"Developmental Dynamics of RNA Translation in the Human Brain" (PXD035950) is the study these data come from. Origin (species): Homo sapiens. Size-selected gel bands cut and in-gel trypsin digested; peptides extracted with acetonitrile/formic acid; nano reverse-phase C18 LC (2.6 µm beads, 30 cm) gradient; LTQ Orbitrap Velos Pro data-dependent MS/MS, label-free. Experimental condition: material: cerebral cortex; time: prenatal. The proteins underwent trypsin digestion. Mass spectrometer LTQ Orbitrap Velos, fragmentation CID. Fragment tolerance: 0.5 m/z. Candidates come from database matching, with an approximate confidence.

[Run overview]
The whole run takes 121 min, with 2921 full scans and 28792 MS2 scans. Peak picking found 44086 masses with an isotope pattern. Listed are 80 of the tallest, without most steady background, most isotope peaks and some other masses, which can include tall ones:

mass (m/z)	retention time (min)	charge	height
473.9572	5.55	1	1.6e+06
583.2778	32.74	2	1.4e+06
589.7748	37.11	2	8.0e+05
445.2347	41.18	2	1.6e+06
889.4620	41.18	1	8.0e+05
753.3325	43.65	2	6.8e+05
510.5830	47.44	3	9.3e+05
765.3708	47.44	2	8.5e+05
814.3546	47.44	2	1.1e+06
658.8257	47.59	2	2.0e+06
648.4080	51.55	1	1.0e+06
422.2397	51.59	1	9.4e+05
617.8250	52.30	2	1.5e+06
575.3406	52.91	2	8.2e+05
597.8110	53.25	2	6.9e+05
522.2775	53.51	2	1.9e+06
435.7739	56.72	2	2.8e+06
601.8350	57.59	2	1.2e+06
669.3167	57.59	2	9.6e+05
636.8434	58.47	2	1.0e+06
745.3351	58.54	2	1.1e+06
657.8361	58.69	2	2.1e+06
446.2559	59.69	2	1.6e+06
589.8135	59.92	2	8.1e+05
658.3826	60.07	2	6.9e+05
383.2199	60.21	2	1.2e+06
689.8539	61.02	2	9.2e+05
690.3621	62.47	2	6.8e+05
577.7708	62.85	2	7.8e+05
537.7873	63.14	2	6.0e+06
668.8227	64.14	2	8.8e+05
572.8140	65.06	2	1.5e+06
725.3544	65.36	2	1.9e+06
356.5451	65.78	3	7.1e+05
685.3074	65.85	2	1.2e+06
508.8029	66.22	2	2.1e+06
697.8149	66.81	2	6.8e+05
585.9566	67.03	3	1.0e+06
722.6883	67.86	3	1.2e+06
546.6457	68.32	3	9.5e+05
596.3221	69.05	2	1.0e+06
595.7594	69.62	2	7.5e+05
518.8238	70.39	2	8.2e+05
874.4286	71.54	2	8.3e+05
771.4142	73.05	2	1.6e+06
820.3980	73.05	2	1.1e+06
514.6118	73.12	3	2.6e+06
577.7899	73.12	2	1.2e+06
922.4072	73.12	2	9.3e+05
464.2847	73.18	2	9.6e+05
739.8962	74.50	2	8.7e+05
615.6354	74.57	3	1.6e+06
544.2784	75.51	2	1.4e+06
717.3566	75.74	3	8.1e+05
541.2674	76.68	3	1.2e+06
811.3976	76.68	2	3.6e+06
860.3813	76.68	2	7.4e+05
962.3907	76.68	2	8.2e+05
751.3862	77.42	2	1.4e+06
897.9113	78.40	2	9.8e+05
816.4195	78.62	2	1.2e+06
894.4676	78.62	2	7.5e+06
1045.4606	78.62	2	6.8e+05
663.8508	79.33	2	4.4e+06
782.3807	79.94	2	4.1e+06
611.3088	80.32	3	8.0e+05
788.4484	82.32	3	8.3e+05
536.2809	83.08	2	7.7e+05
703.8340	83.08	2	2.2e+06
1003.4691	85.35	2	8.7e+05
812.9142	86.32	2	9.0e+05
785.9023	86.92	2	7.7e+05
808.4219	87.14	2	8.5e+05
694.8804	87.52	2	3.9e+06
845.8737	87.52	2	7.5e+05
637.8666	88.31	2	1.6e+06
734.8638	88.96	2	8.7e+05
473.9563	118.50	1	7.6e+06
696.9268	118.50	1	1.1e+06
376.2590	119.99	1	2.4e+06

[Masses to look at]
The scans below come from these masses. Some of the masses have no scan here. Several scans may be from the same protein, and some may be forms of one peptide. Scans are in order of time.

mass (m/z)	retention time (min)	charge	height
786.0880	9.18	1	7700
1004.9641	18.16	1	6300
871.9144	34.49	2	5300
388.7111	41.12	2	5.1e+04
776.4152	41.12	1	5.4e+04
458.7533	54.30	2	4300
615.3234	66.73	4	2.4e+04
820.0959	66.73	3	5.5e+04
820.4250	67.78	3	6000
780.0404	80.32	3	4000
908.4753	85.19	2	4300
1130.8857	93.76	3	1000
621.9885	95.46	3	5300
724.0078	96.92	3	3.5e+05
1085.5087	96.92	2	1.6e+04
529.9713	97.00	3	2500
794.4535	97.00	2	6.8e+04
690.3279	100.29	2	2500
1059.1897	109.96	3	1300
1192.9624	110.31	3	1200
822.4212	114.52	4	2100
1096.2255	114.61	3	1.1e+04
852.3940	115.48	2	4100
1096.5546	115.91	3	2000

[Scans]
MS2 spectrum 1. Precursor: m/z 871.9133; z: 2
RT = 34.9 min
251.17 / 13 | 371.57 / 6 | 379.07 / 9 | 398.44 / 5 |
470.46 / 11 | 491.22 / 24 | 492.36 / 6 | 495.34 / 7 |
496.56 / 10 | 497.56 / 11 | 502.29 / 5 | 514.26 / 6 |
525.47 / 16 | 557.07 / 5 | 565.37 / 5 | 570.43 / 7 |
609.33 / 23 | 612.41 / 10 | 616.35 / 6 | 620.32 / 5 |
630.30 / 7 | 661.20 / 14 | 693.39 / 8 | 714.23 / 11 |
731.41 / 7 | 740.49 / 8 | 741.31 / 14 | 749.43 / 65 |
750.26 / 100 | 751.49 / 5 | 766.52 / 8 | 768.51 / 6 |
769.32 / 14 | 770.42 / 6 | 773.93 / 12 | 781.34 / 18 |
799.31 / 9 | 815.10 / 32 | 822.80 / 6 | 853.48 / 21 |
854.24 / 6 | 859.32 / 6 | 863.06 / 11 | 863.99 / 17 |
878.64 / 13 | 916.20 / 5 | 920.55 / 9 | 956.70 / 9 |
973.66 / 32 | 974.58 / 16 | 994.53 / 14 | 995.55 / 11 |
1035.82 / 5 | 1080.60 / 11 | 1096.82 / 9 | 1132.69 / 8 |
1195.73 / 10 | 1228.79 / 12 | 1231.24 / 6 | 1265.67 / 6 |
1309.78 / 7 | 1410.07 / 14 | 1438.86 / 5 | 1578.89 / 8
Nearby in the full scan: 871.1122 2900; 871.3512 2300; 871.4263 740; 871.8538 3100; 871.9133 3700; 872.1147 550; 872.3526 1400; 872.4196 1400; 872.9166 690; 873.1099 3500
Hits:
- EDLRPSAPQQ(deam)EGEASK [65%]
- EDLRPSAPQ(deam)QEGEASK [35%]
Source protein: Gamma-synuclein (SNCG, O76070)
Identified fragments for the leading candidate:
491.22,y5
492.36,y5 iso1
514.26,b4
620.32,y6
693.39,y13^2
731.41,y7-H2O
749.43,y7
750.26,y14^2
769.32,b7
770.42,b7 iso1
859.32,y8-H2O
863.06,precursor-H2O^2
994.53,b9
1132.69,y11
1309.78,b12
1438.86,b13
1578.89,b15-H2O

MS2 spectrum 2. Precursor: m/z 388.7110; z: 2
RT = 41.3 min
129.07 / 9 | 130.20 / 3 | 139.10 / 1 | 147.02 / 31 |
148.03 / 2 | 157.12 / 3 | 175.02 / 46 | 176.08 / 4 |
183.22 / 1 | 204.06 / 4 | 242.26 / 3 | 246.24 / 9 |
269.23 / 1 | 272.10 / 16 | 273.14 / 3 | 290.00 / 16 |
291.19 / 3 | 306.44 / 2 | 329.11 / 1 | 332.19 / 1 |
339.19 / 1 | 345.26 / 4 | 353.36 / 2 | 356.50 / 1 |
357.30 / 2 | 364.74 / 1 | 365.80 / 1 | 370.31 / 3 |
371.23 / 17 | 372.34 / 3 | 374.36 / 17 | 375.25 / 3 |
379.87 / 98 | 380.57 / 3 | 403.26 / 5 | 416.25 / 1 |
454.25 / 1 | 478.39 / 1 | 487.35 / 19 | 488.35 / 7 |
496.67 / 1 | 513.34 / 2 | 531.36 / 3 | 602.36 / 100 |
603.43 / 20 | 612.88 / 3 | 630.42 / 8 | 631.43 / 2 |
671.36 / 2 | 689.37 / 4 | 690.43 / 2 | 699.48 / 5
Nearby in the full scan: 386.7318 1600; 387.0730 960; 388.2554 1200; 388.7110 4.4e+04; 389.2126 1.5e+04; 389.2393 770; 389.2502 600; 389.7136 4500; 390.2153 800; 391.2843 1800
Hits:
- SSDIQVK [99%]
Source protein: Stathmin (STMN1, P16949)
Identified fragments:
129.07,y1-H2O
147.02,y1 or a2
157.12,b2-H2O
175.02,b2
246.24,y2
272.10,b3-H2O
290.00,b3
345.26,y6^2
374.36,y3
379.87,precursor-H2O^2
403.26,b4
487.35,y4
488.35,y4 iso1
531.36,b5
602.36,y5
603.43,y5 iso1
630.42,b6
631.43,b6 iso1
671.36,y6-H2O
689.37,y6

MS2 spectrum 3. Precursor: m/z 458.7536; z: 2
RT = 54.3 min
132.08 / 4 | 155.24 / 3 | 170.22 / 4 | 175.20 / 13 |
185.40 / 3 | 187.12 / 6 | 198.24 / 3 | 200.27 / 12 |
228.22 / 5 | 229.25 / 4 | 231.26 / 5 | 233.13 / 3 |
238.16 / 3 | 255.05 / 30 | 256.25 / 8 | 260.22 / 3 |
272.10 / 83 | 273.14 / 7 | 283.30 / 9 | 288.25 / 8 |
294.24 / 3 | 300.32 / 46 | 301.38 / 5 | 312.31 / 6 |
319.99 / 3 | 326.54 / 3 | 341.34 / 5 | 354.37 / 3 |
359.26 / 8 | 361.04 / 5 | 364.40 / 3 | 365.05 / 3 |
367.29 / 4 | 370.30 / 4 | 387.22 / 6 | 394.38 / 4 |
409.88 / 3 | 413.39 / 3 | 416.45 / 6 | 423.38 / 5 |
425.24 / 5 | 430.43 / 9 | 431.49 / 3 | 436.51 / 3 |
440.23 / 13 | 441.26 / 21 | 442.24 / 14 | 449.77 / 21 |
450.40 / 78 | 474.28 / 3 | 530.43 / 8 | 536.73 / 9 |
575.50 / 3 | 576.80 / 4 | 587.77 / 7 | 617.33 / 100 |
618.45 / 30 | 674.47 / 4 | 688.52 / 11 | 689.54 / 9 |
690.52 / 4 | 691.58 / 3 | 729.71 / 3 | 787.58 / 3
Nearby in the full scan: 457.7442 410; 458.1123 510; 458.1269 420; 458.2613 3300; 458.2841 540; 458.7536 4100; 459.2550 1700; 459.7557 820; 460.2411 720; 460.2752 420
Hits:
- WLSNQLR [95%]
Source protein: ADP-ribosylation factor 1 (ARF1, P84077)
Identified fragments:
175.20,y1
272.10,a2
288.25,y2
300.32,b2
359.26,a3
387.22,b3
416.45,y3
449.77,precursor-H2O^2
530.43,y4
617.33,y5
618.45,y5 iso1

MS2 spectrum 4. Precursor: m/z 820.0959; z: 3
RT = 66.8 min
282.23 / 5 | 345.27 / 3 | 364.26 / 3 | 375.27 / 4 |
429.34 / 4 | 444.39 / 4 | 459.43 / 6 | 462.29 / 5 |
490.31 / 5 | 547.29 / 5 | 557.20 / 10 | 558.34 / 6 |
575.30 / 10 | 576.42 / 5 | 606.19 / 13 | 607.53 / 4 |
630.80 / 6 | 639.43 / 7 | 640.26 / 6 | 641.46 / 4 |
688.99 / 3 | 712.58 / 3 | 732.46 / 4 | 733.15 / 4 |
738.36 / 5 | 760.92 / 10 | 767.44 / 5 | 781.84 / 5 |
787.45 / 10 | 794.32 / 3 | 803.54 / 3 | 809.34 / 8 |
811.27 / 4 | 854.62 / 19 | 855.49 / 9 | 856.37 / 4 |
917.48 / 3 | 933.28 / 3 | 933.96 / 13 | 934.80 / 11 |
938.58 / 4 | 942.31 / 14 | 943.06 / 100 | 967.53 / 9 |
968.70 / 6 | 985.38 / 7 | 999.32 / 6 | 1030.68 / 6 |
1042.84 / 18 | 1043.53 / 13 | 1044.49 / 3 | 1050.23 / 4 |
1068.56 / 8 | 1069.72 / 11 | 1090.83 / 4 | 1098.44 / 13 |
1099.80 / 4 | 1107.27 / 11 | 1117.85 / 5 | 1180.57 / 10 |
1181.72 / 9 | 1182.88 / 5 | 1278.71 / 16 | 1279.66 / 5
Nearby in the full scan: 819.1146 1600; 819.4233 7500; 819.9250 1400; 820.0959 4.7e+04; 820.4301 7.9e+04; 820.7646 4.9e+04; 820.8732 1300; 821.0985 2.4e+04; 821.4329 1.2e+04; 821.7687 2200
Hits:
- VFQSLPHENKPLTLSNYQTNK [99%]
Source protein: Cystatin-B (CSTB, P04080)
Identified fragments:
345.27,y3-NH3
375.27,b3
462.29,b4
490.31,y4
557.20,b5-H2O
575.30,b5
576.42,b5 iso1
639.43,b11^2
760.92,y13^2
767.44,y6
787.45,y20^3
809.34,b7
854.62,y7
855.49,y7 iso1
933.96,y16-NH3^2 or y16-H2O^2
938.58,b8
942.31,y16^2
967.53,y8
968.70,y8 iso1
999.32,y17^2
1042.84,y18^2
1068.56,y9
1099.80,b19^2
1180.57,b10
1278.71,y11
1279.66,y11 iso1

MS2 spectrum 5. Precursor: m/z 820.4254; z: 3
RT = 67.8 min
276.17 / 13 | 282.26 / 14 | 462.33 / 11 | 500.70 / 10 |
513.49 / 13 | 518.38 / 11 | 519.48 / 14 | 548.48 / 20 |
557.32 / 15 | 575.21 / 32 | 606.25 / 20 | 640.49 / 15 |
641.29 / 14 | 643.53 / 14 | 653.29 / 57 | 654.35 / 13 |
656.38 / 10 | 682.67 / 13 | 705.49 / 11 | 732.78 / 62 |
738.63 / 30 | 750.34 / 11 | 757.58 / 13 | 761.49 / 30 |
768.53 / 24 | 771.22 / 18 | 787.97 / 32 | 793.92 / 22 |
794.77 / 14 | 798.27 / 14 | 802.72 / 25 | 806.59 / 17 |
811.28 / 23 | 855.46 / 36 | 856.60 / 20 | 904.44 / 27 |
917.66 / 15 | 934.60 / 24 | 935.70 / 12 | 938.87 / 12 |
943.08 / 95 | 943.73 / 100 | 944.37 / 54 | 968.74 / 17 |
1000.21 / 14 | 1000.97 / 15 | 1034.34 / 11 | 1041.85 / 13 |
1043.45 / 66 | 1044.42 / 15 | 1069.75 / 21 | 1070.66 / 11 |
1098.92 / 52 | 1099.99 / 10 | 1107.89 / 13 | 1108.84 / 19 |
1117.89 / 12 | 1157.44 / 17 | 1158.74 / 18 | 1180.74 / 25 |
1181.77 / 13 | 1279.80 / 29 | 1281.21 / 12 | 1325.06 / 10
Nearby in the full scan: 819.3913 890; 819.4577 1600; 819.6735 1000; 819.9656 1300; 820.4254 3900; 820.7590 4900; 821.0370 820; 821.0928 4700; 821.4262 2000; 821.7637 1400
Hits:
- VFQSLPHENKPLTLSN(deam)YQTNK [75%]
- VFQSLPHENKPLTLSNYQ(deam)TNK [15%]
- VFQSLPHENKPLTLSNYQTN(deam)K [5%]
Source protein: Cystatin-B (CSTB, P04080)
Identified fragments for the leading candidate:
462.33,b4
575.21,b5
640.49,y11^2
653.29,y5
654.35,y5 iso1
738.63,y19^3
761.49,y13^2
768.53,y6
855.46,y7
856.60,y7 iso1
904.44,b16^2
943.08,y16^2
968.74,y8
1043.45,y18^2
1069.75,y9
1070.66,y9 iso1
1157.44,b20^2
1180.74,b10 or y20^2
1279.80,y11

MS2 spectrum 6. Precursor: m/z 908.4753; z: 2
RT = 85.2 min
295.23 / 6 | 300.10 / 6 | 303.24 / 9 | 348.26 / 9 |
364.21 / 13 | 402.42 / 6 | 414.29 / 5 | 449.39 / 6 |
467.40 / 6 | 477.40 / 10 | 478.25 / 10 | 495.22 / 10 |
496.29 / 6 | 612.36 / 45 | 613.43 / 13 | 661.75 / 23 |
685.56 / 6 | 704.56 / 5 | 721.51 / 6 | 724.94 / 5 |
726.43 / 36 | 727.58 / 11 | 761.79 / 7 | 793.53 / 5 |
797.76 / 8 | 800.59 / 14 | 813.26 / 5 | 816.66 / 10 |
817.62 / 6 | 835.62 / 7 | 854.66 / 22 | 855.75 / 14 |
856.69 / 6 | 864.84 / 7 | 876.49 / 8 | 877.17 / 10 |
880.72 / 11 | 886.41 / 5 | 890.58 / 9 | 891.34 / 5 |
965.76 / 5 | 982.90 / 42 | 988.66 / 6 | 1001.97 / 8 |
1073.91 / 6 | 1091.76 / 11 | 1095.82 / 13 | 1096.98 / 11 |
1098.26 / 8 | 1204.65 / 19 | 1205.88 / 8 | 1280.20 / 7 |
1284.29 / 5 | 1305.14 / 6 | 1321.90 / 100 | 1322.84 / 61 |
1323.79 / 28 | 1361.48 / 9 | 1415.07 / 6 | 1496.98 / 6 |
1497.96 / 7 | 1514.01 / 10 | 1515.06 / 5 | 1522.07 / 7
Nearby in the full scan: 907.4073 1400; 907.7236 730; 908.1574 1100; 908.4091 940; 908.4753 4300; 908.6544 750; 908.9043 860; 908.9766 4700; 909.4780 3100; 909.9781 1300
Hits:
- FM(ox)SLPELQQNPLVQR [99%]
Source protein: Calcineurin subunit B type 1 (PPP3R1, P63098)
Identified fragments:
295.23,b2
303.24,y2
364.21,b3-H2O
402.42,y3
467.40,a4
477.40,b4-H2O
495.22,b4
612.36,y5
613.43,y5 iso1
661.75,y11^2
721.51,b6
726.43,y6
727.58,y6 iso1
761.79,y13^2
816.66,b7-H2O
817.62,b7-H2O iso1
854.66,y7
855.75,y7 iso1
965.76,y8-NH3
982.90,y8
1095.82,y9
1096.98,y9 iso1
1204.65,b10
1321.90,y11
1322.84,y11 iso1
1415.07,b12
1496.98,b13-NH3
1514.01,b13
1515.06,b13 iso1
1522.07,y13

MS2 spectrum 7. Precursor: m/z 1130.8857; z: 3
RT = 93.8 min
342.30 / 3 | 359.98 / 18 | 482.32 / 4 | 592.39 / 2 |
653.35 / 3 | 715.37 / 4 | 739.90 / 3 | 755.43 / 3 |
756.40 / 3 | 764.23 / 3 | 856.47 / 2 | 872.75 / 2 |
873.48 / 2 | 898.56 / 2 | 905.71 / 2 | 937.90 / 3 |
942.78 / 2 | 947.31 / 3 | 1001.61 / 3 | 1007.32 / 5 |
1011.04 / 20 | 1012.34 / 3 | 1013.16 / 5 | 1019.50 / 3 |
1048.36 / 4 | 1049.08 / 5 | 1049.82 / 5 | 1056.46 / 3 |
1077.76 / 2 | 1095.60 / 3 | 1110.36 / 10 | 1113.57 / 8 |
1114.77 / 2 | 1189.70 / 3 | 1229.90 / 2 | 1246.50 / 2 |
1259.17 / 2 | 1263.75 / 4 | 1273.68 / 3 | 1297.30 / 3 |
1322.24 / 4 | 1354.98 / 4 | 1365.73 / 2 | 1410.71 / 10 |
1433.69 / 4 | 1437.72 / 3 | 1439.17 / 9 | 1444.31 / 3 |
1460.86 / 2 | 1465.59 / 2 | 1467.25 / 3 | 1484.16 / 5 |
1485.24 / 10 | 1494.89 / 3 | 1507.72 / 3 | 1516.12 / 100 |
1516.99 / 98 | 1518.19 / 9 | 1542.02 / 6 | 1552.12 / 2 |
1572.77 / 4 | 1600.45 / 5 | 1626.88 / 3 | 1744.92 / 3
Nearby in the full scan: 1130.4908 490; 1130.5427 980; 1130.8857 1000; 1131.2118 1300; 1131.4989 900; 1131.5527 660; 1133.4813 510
Hits: no confident match

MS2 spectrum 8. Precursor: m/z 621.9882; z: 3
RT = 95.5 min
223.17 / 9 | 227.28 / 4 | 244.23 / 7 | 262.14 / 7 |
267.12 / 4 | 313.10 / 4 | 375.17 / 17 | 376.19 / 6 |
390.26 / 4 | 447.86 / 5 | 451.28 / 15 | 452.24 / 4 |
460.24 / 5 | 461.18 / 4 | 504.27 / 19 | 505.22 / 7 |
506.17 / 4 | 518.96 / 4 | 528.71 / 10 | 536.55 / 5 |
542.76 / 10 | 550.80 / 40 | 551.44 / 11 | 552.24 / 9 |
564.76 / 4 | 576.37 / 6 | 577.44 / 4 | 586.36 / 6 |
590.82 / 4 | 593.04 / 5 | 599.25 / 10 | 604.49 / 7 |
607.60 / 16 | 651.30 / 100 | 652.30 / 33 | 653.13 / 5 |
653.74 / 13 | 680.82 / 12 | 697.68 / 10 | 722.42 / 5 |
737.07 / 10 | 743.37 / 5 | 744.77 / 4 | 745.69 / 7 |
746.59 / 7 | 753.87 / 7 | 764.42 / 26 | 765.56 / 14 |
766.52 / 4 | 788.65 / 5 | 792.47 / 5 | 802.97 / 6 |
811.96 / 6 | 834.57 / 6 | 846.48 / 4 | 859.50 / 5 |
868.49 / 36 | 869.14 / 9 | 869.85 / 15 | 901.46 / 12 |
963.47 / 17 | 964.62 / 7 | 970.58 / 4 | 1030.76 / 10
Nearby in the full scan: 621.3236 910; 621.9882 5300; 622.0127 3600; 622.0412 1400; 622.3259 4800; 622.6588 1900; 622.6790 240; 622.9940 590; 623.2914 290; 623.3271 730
Hits:
- KDNLSYIEHIFEISR [90%]
Source protein: Astrocytic phosphoprotein PEA-15 (PEA15, Q15121)
Identified fragments:
262.14,y2
375.17,y3
376.19,y3 iso1
451.28,y7^2
504.27,y4
505.22,y4 iso1
550.80,b9^2
607.60,b10^2
651.30,y5
652.30,y5 iso1
653.74,y10^2
680.82,b11^2
697.68,y11^2
753.87,y12^2
764.42,y6
765.56,y6 iso1
834.57,b7
868.49,y14^2
901.46,y7
963.47,b8
964.62,b8 iso1

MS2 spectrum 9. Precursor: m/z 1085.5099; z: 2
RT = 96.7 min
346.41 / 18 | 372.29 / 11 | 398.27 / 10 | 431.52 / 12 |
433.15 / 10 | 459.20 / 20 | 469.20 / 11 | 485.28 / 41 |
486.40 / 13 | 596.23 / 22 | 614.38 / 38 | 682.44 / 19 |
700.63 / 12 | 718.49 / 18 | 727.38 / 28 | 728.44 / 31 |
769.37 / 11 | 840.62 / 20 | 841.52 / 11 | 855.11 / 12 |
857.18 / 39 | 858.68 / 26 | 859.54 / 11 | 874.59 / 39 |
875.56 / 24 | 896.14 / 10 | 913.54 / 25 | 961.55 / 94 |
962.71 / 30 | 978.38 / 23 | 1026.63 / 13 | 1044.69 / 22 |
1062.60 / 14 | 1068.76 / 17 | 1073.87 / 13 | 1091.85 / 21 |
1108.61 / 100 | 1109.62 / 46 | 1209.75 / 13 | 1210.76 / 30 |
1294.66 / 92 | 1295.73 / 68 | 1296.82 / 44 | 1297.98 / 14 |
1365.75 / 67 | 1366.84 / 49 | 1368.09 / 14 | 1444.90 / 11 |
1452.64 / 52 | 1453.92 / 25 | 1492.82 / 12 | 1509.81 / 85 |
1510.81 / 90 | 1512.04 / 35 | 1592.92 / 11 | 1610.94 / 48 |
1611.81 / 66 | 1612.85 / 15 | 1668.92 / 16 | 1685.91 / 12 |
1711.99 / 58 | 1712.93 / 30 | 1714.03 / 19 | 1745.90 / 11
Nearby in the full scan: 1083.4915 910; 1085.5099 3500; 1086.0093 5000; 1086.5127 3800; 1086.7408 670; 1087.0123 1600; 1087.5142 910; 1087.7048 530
Hits:
- SEEITTGSAWFSFLESHNK [99%]
Source protein: Astrocytic phosphoprotein PEA-15 (PEA15, Q15121)
Identified fragments:
398.27,y3
459.20,b4
485.28,y4
486.40,y4 iso1
614.38,y5
718.49,b7
727.38,y6
874.59,y7
875.56,y7 iso1
961.55,y8
962.71,y8 iso1
1062.60,b10
1108.61,y9
1109.62,y9 iso1
1209.75,b11
1294.66,y10
1295.73,y10 iso1
1365.75,y11
1366.84,y11 iso1
1452.64,y12
1492.82,y13-NH3
1509.81,y13
1510.81,y13 iso1
1592.92,y14-H2O
1610.94,y14
1685.91,b15
1711.99,y15
1712.93,y15 iso1

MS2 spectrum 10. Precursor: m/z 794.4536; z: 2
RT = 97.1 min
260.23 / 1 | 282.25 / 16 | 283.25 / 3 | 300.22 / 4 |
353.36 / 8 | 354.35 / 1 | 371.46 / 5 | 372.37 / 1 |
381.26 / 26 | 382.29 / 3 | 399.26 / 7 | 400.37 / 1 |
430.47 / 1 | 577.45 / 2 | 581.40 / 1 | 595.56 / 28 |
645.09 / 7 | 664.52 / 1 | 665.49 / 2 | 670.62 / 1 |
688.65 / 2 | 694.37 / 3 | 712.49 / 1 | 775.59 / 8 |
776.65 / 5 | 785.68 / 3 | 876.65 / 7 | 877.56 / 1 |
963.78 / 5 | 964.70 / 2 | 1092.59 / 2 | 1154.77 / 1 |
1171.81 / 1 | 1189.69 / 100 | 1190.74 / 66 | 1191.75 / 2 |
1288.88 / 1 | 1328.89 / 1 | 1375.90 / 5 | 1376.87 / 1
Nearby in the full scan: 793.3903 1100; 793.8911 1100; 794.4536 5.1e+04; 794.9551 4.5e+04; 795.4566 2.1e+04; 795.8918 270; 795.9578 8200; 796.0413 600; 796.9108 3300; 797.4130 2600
Hits:
- VLSVPESTPFTAVLK [99%]
Source protein: Ubiquitin-fold modifier 1 (UFM1, P61960)
Identified fragments:
260.23,y2
282.25,b3-H2O
300.22,b3
371.46,a4
381.26,b4-H2O
382.29,b4-H2O iso1
399.26,b4
400.37,b4 iso1
595.56,y11^2
645.09,y12^2
688.65,y13^2
694.37,b7-H2O
712.49,b7
775.59,y7
776.65,y7 iso1
876.65,y8
877.56,y8 iso1
963.78,y9
964.70,y9 iso1
1189.69,y11
1190.74,y11 iso1
1375.90,y13
1376.87,y13 iso1

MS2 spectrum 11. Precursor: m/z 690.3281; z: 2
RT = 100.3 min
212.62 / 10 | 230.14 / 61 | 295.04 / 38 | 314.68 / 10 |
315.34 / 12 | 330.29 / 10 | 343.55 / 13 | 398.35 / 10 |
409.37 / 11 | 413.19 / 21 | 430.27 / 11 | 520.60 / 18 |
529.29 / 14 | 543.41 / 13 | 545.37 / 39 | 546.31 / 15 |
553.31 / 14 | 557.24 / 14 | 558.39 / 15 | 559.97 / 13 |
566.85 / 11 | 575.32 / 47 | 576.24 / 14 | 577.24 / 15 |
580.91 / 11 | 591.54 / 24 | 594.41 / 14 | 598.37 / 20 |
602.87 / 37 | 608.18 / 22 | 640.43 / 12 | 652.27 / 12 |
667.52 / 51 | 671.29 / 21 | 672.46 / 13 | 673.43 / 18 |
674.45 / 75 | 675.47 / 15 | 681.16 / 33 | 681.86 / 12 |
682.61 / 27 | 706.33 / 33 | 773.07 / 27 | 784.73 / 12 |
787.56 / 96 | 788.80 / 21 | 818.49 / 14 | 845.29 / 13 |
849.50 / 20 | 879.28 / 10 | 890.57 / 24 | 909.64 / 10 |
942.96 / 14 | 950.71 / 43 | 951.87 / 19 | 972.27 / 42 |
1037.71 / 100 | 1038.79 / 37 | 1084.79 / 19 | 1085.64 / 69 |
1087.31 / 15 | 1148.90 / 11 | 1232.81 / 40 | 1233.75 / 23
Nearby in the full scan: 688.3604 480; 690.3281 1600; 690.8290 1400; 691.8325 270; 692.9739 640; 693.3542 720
Hits:
- DNLSYIEHIFE [99%]
Source protein: Astrocytic phosphoprotein PEA-15 (PEA15, Q15121)
Identified fragments:
230.14,b2
295.04,y2
315.34,a3
413.19,b4-NH3
430.27,b4
545.37,y4
546.31,y4 iso1
575.32,b5-H2O
576.24,b5-H2O iso1
674.45,y5
675.47,y5 iso1
681.16,precursor-H2O^2
706.33,b6
787.56,y6
818.49,b7-NH3
950.71,y7
951.87,y7 iso1
1037.71,y8
1038.79,y8 iso1
1085.64,b9
1232.81,b10
1233.75,b10 iso1

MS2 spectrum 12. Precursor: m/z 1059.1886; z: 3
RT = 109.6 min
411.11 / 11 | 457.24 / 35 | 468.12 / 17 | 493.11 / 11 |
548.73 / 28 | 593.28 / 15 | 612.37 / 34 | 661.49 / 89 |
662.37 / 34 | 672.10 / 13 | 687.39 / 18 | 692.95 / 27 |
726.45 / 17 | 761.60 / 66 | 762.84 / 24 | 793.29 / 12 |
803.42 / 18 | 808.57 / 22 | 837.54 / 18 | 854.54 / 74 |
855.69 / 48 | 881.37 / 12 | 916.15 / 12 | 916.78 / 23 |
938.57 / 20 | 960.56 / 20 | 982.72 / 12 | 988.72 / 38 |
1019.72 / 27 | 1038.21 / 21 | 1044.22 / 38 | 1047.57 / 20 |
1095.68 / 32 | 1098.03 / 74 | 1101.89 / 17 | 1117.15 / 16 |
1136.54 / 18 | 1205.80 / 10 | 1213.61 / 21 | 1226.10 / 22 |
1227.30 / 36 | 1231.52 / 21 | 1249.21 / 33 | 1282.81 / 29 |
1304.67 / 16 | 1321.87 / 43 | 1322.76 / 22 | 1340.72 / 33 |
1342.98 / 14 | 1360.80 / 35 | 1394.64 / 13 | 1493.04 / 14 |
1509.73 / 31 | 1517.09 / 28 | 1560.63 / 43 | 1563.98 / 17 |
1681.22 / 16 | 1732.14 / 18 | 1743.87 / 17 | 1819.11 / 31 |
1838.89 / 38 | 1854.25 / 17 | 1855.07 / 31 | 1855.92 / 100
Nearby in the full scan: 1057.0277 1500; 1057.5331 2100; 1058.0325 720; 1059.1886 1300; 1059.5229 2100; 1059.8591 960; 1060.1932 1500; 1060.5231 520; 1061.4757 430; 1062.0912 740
Against scan 6, the neutral mass is about 1359.61 Da heavier. Shared peaks include that scan's y5, y6, y7, y8, y9, y11, y11^2 and y13^2. Moved by the same mass: that scan's b4 to 1855.07 (b17 here).
Hits:
- LDLDN(deam)SGSLSVEEFM(ox)SLPELQQNPLVQR [75%]
Source protein: Calcineurin subunit B type 1 (PPP3R1, P63098), if the peptide is right
Identified fragments:
457.24,b4
612.37,y5
661.49,y11^2
726.45,y6
761.60,y13^2
803.42,b8
837.54,y7-NH3
854.54,y7
855.69,y7 iso1
982.72,y8
1095.68,y9
1213.61,b12-H2O
1231.52,b12
1282.81,b23^2
1304.67,y11-NH3
1321.87,y11
1322.76,y11 iso1
1855.07,b17

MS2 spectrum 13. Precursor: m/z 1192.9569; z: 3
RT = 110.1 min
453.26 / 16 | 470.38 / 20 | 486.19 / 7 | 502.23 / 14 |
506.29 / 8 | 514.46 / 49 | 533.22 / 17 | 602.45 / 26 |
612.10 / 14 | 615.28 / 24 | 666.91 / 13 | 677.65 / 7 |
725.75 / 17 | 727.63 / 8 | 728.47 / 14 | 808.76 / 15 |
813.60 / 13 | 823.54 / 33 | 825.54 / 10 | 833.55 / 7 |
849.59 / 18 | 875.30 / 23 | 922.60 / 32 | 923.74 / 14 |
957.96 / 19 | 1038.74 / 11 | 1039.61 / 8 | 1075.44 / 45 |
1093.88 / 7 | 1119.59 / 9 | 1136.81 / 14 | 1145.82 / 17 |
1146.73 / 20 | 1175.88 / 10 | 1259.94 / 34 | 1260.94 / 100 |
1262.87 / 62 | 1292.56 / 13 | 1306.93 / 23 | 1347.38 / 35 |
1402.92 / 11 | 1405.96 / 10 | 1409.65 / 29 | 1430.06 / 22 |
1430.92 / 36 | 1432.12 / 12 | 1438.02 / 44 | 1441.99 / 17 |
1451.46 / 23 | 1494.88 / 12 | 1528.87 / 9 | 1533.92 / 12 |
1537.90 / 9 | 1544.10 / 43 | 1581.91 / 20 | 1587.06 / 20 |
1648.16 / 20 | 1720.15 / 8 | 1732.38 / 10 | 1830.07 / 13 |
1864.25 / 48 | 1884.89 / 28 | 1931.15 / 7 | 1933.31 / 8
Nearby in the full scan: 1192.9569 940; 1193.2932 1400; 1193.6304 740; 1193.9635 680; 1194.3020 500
Hits:
- FAAEEFKVPAATSAIITNDGIGINPAQ(deam)TAGNVFLK [40%]
- FAAEEFKVPAATSAIITNDGIGIN(deam)PAQTAGNVFLK [35%]
- FAAEEFKVPAATSAIITN(deam)DGIGINPAQTAGNVFLK [5%]
Source protein: Ubiquitin-fold modifier 1 (UFM1, P61960), if the peptide is right
Identified fragments for the leading candidate:
602.45,y5-H2O
677.65,y6
823.54,b7
849.59,y8
922.60,b8
923.74,b8 iso1
1093.88,b22-H2O^2
1146.73,y11
1260.94,y12
1262.87,b12
1402.92,b14-H2O
1430.92,y14
1432.12,y14 iso1
1441.99,y29^2 or b29-H2O^2
1533.92,b15
1544.10,y15
1720.15,a17
1830.07,y18
1931.15,y19

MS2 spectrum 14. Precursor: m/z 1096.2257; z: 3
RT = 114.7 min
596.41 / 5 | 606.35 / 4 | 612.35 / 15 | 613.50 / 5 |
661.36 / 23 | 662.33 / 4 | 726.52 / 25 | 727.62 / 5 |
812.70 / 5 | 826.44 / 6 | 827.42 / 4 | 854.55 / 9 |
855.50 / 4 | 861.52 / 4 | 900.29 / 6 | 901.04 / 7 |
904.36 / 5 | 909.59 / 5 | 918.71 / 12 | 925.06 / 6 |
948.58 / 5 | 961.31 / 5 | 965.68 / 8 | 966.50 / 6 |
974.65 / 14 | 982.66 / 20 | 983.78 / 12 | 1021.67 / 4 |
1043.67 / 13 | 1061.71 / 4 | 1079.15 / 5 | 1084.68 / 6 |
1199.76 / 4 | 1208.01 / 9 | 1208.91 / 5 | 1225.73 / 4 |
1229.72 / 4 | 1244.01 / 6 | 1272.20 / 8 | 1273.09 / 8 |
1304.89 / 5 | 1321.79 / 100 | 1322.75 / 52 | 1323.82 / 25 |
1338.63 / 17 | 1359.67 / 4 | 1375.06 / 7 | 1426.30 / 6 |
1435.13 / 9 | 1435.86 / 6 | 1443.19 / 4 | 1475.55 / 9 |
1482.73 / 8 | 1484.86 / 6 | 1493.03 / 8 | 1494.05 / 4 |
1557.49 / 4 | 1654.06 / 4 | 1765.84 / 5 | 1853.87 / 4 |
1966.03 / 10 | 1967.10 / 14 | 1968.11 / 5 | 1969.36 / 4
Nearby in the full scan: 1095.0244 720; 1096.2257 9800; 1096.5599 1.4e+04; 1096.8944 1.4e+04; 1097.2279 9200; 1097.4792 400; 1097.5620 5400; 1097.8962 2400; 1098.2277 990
Relative to scan 6, the neutral mass is about 1470.72 Da heavier. Recurring here: that scan's y5, y6, y7, y8, y11 and y11^2. Shifted by that mass: that scan's b2 to 1765.84 (b16 here), b4 to 1966.03 (b18 here).
Hits:
- KLDLDNSGSLSVEEFMSLPELQQNPLVQR [99%]
Source protein: Calcineurin subunit B type 1 (PPP3R1, P63098)
Identified fragments:
612.35,y5
613.50,y5 iso1
661.36,y11^2
726.52,y6
727.62,y6 iso1
826.44,b8-NH3
827.42,b8-NH3 iso1
854.55,y7
855.50,y7 iso1
974.65,b18-H2O^2
982.66,y8
1043.67,b10
1079.15,y18^2
1229.72,b12
1272.20,b23-H2O^2
1321.79,y11
1322.75,y11 iso1
1338.63,b24^2
1493.03,b27^2
1765.84,b16
1966.03,b18
1967.10,b18 iso1

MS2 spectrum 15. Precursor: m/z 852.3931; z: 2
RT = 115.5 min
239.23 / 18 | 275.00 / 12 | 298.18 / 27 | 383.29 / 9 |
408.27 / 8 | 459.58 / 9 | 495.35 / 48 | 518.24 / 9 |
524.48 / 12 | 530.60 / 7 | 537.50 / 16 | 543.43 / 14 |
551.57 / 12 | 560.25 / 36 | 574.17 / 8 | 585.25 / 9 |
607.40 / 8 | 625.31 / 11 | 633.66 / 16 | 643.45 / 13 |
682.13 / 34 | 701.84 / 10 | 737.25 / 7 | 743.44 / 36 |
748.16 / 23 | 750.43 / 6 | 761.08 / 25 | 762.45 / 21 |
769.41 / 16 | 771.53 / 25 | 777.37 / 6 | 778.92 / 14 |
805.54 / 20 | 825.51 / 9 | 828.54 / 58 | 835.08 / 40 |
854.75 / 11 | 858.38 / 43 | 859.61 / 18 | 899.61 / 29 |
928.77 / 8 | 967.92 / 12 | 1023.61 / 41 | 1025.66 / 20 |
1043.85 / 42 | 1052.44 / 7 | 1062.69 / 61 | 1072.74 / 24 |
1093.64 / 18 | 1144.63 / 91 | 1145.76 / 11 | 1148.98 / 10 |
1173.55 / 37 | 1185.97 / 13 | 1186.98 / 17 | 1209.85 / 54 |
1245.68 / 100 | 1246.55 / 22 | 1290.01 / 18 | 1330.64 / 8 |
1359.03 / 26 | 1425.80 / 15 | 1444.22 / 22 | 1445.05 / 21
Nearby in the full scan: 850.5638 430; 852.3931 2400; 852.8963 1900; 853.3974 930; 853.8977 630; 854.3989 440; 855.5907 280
Against scan 9, this peptide measures about 466.23 Da lighter. Shared peaks include scan 9's b4, b10 and b11. Shifted by that mass: that scan's y7 to 408.27 (y3 here), y8 to 495.35 (y4 here), y10 to 828.54 (y6 here), y11 to 899.61 (y7 here), y13 to 1043.85 (y9 here).
Hits:
- SEEITTGSAWFSFLE [99%]
Source protein: Astrocytic phosphoprotein PEA-15 (PEA15, Q15121)
Identified fragments:
408.27,y3
459.58,b4
495.35,y4
560.25,b5
643.45,b6-H2O
777.37,a8
805.54,b8
828.54,y6
899.61,y7
1025.66,y9-H2O
1043.85,y9
1062.69,b10
1144.63,y10
1145.76,y10 iso1
1209.85,b11
1245.68,y11
1246.55,y11 iso1
1359.03,y12
1425.80,b13-H2O

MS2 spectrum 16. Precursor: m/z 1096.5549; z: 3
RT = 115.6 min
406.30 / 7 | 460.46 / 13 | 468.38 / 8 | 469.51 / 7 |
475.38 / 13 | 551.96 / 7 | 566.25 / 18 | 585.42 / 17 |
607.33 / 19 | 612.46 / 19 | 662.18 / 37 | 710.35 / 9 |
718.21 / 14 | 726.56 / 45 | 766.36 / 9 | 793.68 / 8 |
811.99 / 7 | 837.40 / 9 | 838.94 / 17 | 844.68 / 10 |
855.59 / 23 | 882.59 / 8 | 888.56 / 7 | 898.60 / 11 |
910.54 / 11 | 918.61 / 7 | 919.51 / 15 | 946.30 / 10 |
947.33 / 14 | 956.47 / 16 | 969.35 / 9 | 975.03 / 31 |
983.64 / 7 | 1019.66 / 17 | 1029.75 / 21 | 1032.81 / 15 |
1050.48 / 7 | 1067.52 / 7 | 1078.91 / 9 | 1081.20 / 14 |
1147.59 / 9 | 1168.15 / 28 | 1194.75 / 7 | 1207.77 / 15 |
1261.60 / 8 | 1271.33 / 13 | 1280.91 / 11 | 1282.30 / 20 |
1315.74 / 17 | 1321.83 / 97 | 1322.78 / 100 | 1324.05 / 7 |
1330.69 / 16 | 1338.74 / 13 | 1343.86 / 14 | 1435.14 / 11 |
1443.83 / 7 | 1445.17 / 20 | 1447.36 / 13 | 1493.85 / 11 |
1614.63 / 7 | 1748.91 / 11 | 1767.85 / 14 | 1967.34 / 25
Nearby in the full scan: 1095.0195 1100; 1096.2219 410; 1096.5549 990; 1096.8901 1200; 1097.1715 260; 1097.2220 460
Compared with scan 14, the neutral mass is about 0.99 Da heavier. Shared peaks include that scan's b24^2, y5 and y6.
Hits:
- KLDLDNSGSLSVEEFMSLPELQQ(deam)NPLVQR [60%]
- KLDLDNSGSLSVEEFMSLPELQQN(deam)PLVQR [20%]
Source protein: Calcineurin subunit B type 1 (PPP3R1, P63098)
Identified fragments for the leading candidate:
585.42,b5
612.46,y5
662.18,y11^2
726.56,y6
855.59,y7
983.64,y8
1207.77,y10-H2O
1322.78,y11
1338.74,b24^2
1443.83,b26^2
1748.91,b16-NH3

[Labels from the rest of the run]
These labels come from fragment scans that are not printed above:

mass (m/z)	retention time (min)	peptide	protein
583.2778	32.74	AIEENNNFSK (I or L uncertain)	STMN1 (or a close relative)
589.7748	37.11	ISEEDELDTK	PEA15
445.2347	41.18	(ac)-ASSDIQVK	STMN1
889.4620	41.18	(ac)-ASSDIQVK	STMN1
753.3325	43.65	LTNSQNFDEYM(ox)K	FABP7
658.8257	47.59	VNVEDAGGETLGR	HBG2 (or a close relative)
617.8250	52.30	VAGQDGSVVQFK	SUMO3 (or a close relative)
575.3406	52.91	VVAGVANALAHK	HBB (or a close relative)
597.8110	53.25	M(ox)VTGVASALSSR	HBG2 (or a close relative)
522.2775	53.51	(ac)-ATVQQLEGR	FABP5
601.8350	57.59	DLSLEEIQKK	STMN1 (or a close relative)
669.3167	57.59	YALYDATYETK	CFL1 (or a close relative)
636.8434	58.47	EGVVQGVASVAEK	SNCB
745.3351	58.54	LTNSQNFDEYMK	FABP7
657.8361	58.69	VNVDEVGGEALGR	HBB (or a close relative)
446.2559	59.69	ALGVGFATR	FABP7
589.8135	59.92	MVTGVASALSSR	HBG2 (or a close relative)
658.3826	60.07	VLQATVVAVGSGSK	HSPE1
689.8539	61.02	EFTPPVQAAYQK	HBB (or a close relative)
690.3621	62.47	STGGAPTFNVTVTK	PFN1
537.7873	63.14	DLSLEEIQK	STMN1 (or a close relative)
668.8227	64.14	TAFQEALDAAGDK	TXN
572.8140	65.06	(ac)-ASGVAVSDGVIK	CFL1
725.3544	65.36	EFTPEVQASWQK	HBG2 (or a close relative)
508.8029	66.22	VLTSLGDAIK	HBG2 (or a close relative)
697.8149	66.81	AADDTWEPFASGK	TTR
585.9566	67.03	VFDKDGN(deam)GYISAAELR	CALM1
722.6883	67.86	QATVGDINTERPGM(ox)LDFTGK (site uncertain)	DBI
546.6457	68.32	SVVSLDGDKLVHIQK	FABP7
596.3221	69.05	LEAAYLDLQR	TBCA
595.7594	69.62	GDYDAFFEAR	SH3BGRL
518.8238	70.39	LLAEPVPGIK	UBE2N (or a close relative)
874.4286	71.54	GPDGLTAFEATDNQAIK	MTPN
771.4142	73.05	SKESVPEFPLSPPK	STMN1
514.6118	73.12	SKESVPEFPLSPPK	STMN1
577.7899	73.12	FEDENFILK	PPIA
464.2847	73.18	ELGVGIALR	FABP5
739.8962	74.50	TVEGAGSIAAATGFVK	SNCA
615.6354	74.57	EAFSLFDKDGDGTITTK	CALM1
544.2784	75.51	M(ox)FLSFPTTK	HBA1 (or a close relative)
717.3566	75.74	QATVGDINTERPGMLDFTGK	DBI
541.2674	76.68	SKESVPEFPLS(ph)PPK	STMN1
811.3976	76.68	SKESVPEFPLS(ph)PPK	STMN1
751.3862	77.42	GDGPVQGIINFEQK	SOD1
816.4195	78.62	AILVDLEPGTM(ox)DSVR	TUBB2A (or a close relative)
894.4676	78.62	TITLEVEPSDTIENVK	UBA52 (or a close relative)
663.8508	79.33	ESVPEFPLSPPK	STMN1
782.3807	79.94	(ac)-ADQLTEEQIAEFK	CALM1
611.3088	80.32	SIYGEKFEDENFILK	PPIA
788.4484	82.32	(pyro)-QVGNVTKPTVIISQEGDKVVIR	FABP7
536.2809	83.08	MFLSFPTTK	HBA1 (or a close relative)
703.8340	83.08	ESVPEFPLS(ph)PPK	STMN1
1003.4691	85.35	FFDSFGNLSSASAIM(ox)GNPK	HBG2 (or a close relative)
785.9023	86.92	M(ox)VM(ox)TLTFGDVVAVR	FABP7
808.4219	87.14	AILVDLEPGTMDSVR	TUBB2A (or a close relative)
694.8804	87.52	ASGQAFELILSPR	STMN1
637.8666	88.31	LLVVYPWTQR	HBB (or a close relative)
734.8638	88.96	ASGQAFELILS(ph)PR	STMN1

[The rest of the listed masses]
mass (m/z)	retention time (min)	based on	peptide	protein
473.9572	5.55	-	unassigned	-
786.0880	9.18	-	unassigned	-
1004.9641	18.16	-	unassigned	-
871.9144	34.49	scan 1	EDLRPSAPQQ(deam)EGEASK (site uncertain)	SNCG
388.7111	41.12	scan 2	SSDIQVK	STMN1
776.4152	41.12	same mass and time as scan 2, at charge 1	SSDIQVK	STMN1
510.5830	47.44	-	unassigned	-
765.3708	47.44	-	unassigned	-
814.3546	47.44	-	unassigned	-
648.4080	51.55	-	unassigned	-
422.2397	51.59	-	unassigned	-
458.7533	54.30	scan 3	WLSNQLR	ARF1
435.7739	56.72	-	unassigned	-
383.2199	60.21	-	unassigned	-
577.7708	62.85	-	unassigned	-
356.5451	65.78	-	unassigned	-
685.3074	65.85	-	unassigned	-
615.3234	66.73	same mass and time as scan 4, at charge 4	VFQSLPHENKPLTLSNYQTNK	CSTB
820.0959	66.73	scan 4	VFQSLPHENKPLTLSNYQTNK	CSTB
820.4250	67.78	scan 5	VFQSLPHENKPLTLSN(deam)YQTNK (site uncertain)	CSTB
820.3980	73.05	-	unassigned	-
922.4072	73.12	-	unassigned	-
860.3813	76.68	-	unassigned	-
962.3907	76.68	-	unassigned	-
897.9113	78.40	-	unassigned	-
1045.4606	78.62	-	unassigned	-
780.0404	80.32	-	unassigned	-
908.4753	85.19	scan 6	FM(ox)SLPELQQNPLVQR	PPP3R1
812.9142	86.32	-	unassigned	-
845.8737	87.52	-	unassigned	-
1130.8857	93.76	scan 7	unassigned	-
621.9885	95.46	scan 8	KDNLSYIEHIFEISR	PEA15
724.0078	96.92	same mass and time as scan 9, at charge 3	SEEITTGSAWFSFLESHNK	PEA15
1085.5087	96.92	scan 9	SEEITTGSAWFSFLESHNK	PEA15
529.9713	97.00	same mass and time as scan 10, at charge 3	VLSVPESTPFTAVLK	UFM1
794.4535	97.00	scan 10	VLSVPESTPFTAVLK	UFM1
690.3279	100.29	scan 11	DNLSYIEHIFE	PEA15
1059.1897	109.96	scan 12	LDLDN(deam)SGSLSVEEFM(ox)SLPELQQNPLVQR (uncertain)	PPP3R1, if the peptide is right
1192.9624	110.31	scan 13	FAAEEFKVPAATSAIITNDGIGINPAQ(deam)TAGNVFLK (only a guess)	UFM1, if the peptide is right
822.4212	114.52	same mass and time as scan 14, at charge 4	KLDLDNSGSLSVEEFMSLPELQQNPLVQR	PPP3R1
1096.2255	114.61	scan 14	KLDLDNSGSLSVEEFMSLPELQQNPLVQR	PPP3R1
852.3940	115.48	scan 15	SEEITTGSAWFSFLE	PEA15
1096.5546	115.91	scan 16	KLDLDNSGSLSVEEFMSLPELQQ(deam)NPLVQR (site uncertain)	PPP3R1
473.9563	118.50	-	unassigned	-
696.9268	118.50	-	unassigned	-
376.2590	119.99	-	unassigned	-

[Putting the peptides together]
- Scans 6, 14 and 16: 2 peptides of Calcineurin subunit B type 1 (PPP3R1, P63098). These scans cover residues 29-57 of its 170 residues. Scan 12 may belong here too.
- Scans 8, 9, 11 and 15: 4 peptides of Astrocytic phosphoprotein PEA-15 (PEA15, Q15121). These scans cover residues 36-54 and 57-71 of its 130 residues.